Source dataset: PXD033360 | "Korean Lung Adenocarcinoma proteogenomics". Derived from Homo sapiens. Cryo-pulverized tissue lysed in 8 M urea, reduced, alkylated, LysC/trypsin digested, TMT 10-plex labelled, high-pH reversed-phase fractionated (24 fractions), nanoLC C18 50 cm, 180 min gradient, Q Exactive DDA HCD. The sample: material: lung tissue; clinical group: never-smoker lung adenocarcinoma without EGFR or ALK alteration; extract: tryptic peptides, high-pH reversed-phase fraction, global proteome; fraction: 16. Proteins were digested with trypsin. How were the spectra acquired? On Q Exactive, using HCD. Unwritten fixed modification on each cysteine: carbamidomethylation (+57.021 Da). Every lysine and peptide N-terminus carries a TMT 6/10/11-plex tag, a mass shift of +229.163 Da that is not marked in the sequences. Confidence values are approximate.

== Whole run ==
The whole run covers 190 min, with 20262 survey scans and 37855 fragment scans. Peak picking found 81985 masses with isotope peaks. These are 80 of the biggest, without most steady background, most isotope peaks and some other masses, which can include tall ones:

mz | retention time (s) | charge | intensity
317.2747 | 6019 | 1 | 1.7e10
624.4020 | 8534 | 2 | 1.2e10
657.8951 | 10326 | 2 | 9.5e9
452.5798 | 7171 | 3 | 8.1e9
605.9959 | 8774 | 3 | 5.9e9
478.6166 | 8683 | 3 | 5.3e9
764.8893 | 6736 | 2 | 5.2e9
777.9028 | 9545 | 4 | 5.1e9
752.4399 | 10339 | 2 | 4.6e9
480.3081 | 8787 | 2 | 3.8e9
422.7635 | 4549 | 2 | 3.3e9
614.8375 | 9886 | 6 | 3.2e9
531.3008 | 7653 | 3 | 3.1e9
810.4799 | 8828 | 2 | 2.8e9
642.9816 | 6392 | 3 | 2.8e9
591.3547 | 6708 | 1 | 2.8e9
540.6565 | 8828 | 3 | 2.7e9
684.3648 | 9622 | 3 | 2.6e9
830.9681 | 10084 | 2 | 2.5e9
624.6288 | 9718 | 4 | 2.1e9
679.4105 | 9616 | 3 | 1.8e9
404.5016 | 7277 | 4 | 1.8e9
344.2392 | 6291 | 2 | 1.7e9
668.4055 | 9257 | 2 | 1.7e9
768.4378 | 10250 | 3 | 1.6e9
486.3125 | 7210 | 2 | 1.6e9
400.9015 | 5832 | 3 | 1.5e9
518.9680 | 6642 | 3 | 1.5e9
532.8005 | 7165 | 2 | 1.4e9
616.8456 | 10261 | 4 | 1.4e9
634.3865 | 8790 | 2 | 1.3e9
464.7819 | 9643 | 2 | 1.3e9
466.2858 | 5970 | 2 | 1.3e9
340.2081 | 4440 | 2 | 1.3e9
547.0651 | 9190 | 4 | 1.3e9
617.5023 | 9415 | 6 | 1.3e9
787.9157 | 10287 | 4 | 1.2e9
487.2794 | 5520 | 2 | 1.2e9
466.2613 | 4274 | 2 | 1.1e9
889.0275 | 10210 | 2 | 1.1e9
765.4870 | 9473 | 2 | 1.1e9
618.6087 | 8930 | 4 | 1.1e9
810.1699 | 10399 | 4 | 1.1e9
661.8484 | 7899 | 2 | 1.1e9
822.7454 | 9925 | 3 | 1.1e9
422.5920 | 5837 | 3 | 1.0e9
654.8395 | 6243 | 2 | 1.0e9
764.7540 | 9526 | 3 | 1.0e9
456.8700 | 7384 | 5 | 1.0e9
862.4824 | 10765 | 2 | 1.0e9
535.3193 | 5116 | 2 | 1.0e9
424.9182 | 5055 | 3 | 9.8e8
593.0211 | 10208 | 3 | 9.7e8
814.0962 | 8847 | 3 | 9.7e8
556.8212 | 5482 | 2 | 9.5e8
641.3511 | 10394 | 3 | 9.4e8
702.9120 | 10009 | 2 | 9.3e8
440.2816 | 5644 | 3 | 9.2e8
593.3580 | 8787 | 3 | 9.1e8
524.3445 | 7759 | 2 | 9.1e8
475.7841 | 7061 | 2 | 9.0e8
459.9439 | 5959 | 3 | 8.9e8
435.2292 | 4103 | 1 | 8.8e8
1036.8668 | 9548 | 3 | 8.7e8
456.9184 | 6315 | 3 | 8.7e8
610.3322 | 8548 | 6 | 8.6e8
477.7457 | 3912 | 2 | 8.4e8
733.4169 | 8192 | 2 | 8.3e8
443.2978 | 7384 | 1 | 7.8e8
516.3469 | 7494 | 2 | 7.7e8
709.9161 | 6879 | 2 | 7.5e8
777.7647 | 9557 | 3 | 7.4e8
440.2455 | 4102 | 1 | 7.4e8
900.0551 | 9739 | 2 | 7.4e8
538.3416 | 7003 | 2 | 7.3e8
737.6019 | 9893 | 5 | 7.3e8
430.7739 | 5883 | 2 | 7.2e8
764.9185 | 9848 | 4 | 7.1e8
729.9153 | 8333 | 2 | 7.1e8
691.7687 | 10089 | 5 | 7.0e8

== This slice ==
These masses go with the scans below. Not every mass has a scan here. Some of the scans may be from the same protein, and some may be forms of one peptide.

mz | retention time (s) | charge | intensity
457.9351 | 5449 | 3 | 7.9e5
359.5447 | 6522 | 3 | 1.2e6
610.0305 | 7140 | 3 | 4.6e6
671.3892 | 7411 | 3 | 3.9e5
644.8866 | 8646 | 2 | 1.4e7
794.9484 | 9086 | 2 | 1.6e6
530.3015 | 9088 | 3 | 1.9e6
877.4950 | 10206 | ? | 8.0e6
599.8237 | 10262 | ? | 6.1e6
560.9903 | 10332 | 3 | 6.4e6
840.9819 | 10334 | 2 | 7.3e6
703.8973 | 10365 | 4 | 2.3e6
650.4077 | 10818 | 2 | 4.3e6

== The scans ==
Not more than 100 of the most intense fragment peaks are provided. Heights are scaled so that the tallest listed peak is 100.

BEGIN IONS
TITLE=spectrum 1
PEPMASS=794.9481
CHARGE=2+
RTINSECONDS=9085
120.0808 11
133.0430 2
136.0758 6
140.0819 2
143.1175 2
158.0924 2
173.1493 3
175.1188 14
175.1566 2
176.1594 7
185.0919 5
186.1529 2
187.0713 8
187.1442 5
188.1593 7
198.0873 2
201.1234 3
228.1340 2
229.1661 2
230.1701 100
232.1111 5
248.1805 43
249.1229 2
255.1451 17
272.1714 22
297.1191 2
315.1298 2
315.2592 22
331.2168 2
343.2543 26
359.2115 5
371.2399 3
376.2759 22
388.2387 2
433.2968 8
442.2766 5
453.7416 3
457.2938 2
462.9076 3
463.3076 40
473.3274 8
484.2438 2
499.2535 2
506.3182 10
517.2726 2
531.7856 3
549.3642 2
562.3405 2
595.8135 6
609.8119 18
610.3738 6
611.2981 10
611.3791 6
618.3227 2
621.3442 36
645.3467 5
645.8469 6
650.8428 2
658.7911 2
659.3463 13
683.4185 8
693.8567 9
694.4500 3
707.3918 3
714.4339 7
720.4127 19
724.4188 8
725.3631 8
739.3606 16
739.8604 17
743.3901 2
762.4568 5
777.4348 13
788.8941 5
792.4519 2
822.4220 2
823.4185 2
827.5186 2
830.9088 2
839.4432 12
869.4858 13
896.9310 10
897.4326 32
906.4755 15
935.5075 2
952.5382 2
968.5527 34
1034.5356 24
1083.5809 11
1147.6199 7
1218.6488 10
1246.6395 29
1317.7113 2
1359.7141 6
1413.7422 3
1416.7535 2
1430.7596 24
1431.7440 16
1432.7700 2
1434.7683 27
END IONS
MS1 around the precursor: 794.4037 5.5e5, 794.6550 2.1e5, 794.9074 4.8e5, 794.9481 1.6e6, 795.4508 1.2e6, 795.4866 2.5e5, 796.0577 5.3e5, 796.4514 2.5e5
Hits:
1. IYDVGEQIAVPR: 99%
Source protein: Isoform 3 of Cytoplasmic dynein 1 intermediate chain 2 (DYNC1I2, Q13409-7) (or a close relative)
Marked peaks: y1 175.1188 | y2 272.1714 | y3 371.2399 | y4 442.2766 | y6 683.4185 | y8 869.4858 | y9 968.5527 | y10 1083.5809 | y11 1246.6395 | b1 343.2543 | b2 506.3182 | b3 621.3442 | b4 720.4127 | b5 777.4348 | b6 906.4755 | b7 1034.5356 | b8 1147.6199 | b9 1218.6488 | y1-NH3 158.0924 | y2-NH3 255.1451 | a1 315.2592 | GEQ-H2O internal 297.1191 | GEQ internal 315.1298 | imm. Y 136.0758 | whole tag 230.1701

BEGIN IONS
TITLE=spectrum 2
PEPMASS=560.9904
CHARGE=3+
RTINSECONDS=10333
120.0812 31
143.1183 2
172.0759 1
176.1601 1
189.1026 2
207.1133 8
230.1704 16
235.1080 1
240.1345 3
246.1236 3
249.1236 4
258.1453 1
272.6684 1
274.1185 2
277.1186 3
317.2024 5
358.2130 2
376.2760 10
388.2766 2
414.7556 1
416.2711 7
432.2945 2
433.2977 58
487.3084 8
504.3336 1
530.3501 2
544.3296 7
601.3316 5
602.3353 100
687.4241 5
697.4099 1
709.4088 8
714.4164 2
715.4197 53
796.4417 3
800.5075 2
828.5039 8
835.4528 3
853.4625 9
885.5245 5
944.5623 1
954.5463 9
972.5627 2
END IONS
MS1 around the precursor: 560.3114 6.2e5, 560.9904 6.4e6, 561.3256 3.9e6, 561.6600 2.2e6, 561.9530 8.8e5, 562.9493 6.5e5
Hits:
1. SVADLLGSFEGK: 99%
Source protein: Coiled-coil domain-containing protein 80 (CCDC80, Q76M96)
Marked peaks: y1 376.2760 | y2 433.2977 | y4 709.4088 | y5 796.4417 | y6 853.4625 | b1 317.2024 | b2 416.2711 | b3 487.3084 | b4 602.3353 | b5 715.4197 | b6 828.5039 | b7 885.5245 | b8 972.5627 | y3-H2O 544.3296 | y3-H2O++ 272.6684 | y6-H2O 835.4528 | b5-H2O 697.4099 | b8-H2O 954.5463 | a2 388.2766 | a5 687.4241 | a6 800.5075 | a8 944.5623 | SF-CO internal 207.1133 | SF internal 235.1080 | LGS-H2O internal 240.1345 | FE-CO internal 249.1236 | LGS internal 258.1453 | FE internal 277.1186 | imm. F 120.0812 | whole tag 230.1704

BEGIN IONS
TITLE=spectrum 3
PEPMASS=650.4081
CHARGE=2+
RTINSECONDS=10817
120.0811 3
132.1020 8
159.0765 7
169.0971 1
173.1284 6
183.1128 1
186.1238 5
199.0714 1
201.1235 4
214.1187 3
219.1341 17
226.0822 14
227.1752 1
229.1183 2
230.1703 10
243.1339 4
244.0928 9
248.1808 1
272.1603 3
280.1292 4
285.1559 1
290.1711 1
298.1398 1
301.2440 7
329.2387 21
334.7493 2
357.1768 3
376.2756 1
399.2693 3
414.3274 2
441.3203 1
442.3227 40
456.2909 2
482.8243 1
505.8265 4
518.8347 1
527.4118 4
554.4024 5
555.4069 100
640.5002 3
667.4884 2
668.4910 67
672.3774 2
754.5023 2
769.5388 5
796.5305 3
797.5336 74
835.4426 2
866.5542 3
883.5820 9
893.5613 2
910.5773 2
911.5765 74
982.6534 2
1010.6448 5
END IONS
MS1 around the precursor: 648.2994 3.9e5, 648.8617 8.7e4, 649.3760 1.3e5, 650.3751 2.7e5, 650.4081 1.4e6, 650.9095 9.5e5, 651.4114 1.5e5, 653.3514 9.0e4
Hits:
1. VLLIENVASL: 99%
Source protein: Glutathione peroxidase 1 (GPX1, P07203)
Marked peaks: y1 132.1020 | y2 219.1341 | y3 290.1711 | b1 329.2387 | b2 442.3227 | b3 555.4069 | b4 668.4910 | b5 797.5336 | b6 911.5765 | b7 1010.6448 | y2-H2O 201.1235 | y3-H2O 272.1603 | b6-H2O 893.5613 | a1 301.2440 | a2 414.3274 | a3 527.4118 | a4 640.5002 | a5 769.5388 | a6 883.5820 | a7 982.6534 | AS internal 159.0765 | NV-CO internal 186.1238 | NV internal 214.1187 | EN-H2O internal 226.0822 | LL internal 227.1752 | IE internal 243.1339 | EN internal 244.0928 | NVA internal 285.1559 | IEN internal 357.1768 | whole tag 230.1703

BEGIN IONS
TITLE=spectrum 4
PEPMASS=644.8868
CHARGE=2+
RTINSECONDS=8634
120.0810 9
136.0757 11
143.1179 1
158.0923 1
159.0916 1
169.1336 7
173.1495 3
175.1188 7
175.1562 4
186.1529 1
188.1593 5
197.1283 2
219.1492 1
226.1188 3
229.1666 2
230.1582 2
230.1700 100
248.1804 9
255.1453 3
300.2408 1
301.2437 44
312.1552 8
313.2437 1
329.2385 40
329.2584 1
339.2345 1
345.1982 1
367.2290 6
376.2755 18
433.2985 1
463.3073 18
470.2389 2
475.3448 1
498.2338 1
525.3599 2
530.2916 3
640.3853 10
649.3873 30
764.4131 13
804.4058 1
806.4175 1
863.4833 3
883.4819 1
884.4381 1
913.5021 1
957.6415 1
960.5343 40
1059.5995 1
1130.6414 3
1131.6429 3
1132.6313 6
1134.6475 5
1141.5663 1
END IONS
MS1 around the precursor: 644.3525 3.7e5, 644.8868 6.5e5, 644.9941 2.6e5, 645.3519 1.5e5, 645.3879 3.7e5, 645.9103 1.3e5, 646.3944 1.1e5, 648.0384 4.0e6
Hits:
1. VPVDWSK: 99%
Source protein: Plastin-3 (PLS3, P13797)
Marked peaks: y1 376.2755 | y2 463.3073 | y3 649.3873 | y4 764.4131 | y5 863.4833 | y6 960.5343 | b1 329.2385 | b3 525.3599 | b4 640.3853 | b6 913.5021 | a1 301.2437 | PV-CO internal 169.1336 | PV internal 197.1283 | PVD internal 312.1552 | PVDW internal 498.2338 | imm. W 159.0916 | whole tag 230.1700

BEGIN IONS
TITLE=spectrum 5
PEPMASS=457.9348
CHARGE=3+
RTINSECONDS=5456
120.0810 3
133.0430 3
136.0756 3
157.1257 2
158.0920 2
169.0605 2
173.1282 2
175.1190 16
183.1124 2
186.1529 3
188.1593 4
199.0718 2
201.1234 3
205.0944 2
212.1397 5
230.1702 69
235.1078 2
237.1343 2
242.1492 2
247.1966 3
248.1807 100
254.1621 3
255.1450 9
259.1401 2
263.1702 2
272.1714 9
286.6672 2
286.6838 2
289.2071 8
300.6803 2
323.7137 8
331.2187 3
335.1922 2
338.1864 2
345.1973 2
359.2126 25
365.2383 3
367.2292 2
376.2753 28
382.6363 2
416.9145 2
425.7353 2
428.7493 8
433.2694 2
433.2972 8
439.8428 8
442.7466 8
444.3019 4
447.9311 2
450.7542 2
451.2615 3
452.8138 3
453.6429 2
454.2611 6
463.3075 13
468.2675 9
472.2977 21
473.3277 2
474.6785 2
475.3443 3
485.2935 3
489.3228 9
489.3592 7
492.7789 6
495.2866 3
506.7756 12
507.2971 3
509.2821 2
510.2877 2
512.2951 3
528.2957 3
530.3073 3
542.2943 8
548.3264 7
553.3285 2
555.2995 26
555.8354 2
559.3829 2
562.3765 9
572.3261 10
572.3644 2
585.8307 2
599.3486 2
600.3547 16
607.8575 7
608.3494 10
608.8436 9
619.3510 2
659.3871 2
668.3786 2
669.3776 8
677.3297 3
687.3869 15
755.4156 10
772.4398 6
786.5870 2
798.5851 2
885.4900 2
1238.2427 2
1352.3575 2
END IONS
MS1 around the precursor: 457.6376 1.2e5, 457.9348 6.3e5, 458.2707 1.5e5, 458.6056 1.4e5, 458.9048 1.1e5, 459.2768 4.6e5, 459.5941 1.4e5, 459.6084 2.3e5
Hits:
1. EIQSLSGRPR: 99%
Source protein: CREB-regulated transcription coactivator 3 (CRTC3, Q6UUV7)
Marked peaks: y1 175.1190 | y2 272.1714 | y4 485.2935 | y5 572.3261 | y5++ 286.6672 | y7 772.4398 | y8++ 450.7542 | y9++ 507.2971 | b1 359.2126 | b2 472.2977 | b3 600.3547 | b4 687.3869 | b9++ 599.3486 | y1-NH3 158.0920 | y2-H2O 254.1621 | y2-NH3 255.1450 | y4-NH3 468.2675 | y5-NH3 555.2995 | y6-NH3 668.3786 | y7-NH3 755.4156 | b4-H2O 669.3776 | a1 331.2187 | a2 444.3019 | a3 572.3644 | whole tag 230.1702

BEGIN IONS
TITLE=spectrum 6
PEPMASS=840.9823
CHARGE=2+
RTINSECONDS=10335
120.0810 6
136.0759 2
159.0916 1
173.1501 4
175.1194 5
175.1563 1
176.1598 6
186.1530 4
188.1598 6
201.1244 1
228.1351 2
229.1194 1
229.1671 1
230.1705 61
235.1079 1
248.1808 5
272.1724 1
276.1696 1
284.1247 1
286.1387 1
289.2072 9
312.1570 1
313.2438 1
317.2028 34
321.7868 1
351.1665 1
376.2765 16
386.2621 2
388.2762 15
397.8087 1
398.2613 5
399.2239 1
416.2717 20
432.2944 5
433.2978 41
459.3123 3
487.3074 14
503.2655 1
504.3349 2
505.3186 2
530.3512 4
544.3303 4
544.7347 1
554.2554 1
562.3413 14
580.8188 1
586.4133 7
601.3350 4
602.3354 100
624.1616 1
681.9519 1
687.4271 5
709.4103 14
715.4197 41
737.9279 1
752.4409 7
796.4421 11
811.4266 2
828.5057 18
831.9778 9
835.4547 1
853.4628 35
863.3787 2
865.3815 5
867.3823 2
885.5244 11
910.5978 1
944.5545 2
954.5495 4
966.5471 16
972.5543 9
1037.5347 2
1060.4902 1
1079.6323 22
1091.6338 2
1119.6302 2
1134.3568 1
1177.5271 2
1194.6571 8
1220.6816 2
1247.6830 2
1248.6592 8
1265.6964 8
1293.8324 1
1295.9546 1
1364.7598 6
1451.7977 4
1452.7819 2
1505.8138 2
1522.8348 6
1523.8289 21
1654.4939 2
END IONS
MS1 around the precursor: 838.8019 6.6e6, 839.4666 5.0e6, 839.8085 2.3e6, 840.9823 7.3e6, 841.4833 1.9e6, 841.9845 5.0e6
The same neutral mass as scan 2, in a different charge state and at about the same time. Shared peaks include scan 2's b6, b7, b8, y1, y2, y4, y5 and y6.
Hits:
1. SVADLLGSFEGK: 99%
Source protein: Coiled-coil domain-containing protein 80 (CCDC80, Q76M96)
Marked peaks: y1 376.2765 | y2 433.2978 | y3 562.3413 | y4 709.4103 | y5 796.4421 | y6 853.4628 | y7 966.5471 | y8 1079.6323 | y9 1194.6571 | y10 1265.6964 | y11 1364.7598 | b1 317.2028 | b2 416.2717 | b3 487.3074 | b4 602.3354 | b5 715.4197 | b6 828.5057 | b7 885.5244 | b8 972.5543 | b9 1119.6302 | b10 1248.6592 | y3-H2O 544.3303 | y6-H2O 835.4547 | y10-H2O 1247.6830 | b2-H2O 398.2613 | b8-H2O 954.5495 | a1 289.2072 | a2 388.2762 | a3 459.3123 | a5 687.4271 | a9 1091.6338 | a10 1220.6816 | prec-H2O++ 831.9778 | DL-CO internal 201.1244 | DL internal 229.1194 | SF internal 235.1079 | VAD internal 286.1387 | VADL internal 399.2239 | imm. F 120.0810 | whole tag 230.1705

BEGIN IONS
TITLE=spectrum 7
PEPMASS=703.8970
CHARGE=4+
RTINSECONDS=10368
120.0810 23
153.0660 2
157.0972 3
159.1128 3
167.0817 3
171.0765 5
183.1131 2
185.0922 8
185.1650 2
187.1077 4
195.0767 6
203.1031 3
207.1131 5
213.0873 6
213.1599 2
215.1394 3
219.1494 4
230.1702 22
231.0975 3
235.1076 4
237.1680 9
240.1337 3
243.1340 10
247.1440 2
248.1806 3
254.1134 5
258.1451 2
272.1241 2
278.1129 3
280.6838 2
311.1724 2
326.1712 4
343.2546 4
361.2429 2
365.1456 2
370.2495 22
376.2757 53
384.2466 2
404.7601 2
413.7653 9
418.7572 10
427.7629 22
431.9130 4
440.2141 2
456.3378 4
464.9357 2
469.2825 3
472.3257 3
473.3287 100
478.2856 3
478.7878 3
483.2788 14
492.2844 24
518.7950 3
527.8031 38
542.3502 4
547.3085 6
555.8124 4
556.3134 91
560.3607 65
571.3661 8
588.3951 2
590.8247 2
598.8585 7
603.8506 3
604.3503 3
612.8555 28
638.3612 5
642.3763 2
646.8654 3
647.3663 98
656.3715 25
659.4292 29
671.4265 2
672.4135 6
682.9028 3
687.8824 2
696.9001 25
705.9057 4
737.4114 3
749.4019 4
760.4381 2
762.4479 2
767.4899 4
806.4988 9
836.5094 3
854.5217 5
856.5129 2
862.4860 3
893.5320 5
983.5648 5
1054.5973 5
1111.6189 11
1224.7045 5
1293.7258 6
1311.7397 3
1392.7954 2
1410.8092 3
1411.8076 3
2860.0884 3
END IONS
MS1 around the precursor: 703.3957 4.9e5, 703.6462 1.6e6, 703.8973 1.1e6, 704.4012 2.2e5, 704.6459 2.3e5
Hits:
1. LIDM[+15.9949]LSEAGLSVIETTSFVSPK selected as M+1: 90%
Source protein: Hydroxymethylglutaryl-CoA lyase, mitochondrial (HMGCL, P35914)
Marked peaks: y1 376.2757 | y2 473.3287 | y2++ 237.1680 | y3 560.3607 | y3++ 280.6838 | y4 659.4292 | y5 806.4988 | y6 893.5320 | b1 343.2546 | b2 456.3378 | b3 571.3661 | y3-H2O 542.3502 | b5-CH4SO 767.4899 | b6-CH4SO 854.5217 | b7-CH4SO 983.5648 | b8-CH4SO 1054.5973 | b9-CH4SO 1111.6189 | b10-CH4SO 1224.7045 | b11-CH4SO 1311.7397 | b12-CH4SO 1410.8092 | GLS-H2O internal 240.1337 | GLS internal 258.1451 | imm. F 120.0810 | whole tag 230.1702 | b12-CH4SO iso1 1411.8076

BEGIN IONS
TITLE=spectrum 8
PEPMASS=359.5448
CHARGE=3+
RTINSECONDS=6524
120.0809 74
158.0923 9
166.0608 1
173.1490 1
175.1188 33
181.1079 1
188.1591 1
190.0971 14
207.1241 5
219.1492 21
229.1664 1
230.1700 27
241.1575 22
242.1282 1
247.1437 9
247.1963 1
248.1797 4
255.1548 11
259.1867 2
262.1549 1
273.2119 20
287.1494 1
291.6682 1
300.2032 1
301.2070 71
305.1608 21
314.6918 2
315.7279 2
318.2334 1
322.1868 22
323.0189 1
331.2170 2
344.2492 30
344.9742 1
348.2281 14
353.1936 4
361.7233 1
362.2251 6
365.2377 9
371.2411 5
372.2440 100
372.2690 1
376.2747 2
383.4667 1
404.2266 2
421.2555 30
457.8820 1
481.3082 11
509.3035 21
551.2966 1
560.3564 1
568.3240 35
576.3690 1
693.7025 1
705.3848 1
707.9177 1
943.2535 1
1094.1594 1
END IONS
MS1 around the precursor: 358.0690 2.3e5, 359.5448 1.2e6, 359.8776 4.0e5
Hits:
1. AAHFVFR: 99%
Source protein: Neural cell adhesion molecule 1 (NCAM1, P13591)
Marked peaks: y1 175.1188 | y2 322.1868 | y3 421.2555 | y4 568.3240 | y5 705.3848 | y5++ 353.1936 | b1 301.2070 | b2 372.2440 | b3 509.3035 | b3++ 255.1548 | y1-NH3 158.0923 | y2-NH3 305.1608 | y3-NH3 404.2266 | y4-NH3 551.2966 | a1 273.2119 | a2 344.2492 | a3 481.3082 | FV-CO internal 219.1492 | FV internal 247.1437 | imm. F 120.0809 | whole tag 230.1700

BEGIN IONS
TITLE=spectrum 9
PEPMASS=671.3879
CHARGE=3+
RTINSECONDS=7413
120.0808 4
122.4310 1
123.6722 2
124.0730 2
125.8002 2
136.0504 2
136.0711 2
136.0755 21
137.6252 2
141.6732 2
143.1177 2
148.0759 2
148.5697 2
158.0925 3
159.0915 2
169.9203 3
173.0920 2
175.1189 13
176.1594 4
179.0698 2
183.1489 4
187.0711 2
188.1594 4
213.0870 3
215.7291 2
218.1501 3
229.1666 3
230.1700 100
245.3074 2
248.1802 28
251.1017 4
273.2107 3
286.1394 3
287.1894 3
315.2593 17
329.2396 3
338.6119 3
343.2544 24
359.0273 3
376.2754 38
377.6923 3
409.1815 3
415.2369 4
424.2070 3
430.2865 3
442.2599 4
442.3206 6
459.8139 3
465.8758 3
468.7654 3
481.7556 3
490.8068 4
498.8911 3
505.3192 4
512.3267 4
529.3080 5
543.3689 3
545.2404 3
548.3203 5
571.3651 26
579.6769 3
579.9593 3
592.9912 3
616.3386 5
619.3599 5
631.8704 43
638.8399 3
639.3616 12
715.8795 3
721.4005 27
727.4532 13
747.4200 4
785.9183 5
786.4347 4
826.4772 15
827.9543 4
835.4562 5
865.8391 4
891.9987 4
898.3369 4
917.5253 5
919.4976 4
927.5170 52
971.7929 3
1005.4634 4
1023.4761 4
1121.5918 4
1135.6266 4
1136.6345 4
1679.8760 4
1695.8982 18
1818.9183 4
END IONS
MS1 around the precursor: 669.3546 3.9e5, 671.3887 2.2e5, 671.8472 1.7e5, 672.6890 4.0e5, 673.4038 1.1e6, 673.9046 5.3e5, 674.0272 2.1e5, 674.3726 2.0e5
Hits:
1. IVEVGPRDGLQNEK: 99%
Source protein: Hydroxymethylglutaryl-CoA lyase, mitochondrial (HMGCL, P35914) (or a close relative)
Marked peaks: y1 376.2754 | y2 505.3192 | y3 619.3599 | y4 747.4200 | y6 917.5253 | y11++ 721.4005 | y12++ 785.9183 | y13++ 835.4562 | b1 343.2544 | b2 442.3206 | b3 571.3651 | b5 727.4532 | b7++ 490.8068 | b8++ 548.3203 | b9-NH3 1135.6266 | a1 315.2593 | a3 543.3689 | EVG internal 286.1394 | whole tag 230.1700 | b9-NH3 iso1 1136.6345

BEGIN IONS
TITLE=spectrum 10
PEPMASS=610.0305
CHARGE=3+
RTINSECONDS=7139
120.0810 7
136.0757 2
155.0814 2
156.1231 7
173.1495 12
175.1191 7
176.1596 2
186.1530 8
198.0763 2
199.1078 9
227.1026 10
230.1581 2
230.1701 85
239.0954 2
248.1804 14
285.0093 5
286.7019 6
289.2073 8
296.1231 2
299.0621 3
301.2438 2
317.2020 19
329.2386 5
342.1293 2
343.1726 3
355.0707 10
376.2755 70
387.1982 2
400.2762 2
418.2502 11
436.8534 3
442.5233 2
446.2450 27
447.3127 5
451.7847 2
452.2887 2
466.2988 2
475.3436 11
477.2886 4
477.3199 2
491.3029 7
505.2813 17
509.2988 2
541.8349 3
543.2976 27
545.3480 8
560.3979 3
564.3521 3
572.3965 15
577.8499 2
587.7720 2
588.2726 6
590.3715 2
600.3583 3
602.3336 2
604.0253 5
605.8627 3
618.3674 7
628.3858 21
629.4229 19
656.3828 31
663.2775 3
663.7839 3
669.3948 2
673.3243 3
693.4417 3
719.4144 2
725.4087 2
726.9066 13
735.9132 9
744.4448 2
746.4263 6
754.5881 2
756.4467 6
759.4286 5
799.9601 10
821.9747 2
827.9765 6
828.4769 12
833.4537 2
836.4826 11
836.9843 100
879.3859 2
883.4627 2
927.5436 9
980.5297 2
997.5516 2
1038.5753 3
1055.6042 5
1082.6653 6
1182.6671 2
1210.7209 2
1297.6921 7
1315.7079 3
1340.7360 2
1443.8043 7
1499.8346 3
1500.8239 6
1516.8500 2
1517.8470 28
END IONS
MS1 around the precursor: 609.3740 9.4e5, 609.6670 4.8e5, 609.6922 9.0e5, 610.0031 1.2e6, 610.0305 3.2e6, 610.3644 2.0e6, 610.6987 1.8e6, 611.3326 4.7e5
Hits:
1. STSIQSFKDK: 99%
Source protein: Plastin-3 (PLS3, P13797)
Marked peaks: y1 376.2755 | y2 491.3029 | y5 1082.6653 | y5++ 541.8349 | y6 1210.7209 | y6++ 605.8627 | y9++ 756.4467 | b1 317.2020 | b2 418.2502 | b3 505.2813 | b4 618.3674 | b5 746.4263 | b6 833.4537 | b7 980.5297 | b8++ 669.3948 | b9++ 726.9066 | b4-H2O 600.3583 | a1 289.2073 | a3 477.2886 | a4 590.3715 | prec-H2O+++ 604.0253 | imm. F 120.0810 | whole tag 230.1701

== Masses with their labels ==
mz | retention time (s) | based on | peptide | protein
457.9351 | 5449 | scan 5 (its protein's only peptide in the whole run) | EIQSLSGRPR | CRTC3 (rests on one peptide)
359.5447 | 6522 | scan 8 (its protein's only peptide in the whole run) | AAHFVFR | NCAM1 (rests on one peptide)
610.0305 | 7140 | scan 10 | STSIQSFKDK | PLS3
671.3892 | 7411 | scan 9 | IVEVGPRDGLQNEK | HMGCL (or a close relative)
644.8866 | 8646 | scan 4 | VPVDWSK | PLS3
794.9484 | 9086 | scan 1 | IYDVGEQIAVPR | DYNC1I2 (or a close relative)
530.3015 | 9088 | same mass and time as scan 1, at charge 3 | IYDVGEQIAVPR | DYNC1I2 (or a close relative)
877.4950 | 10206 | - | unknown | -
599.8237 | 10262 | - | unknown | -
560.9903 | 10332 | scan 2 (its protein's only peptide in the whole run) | SVADLLGSFEGK | CCDC80 (rests on one peptide)
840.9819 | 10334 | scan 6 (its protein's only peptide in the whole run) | SVADLLGSFEGK | CCDC80 (rests on one peptide)
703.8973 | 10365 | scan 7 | LIDM[+15.9949]LSEAGLSVIETTSFVSPK selected as M+1 | HMGCL
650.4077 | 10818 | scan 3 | VLLIENVASL | GPX1

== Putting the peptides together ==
- Scans 4 and 10: 2 peptides of Plastin-3 (PLS3, P13797). These scans cover residues 438-444 and 538-547 of its 630 residues.
- Scans 7 and 9: 2 peptides of Hydroxymethylglutaryl-CoA lyase, mitochondrial (HMGCL, P35914). These scans cover residues 35-48 and 59-80 of its 325 residues. 1 of the peptides could also come from a close relative.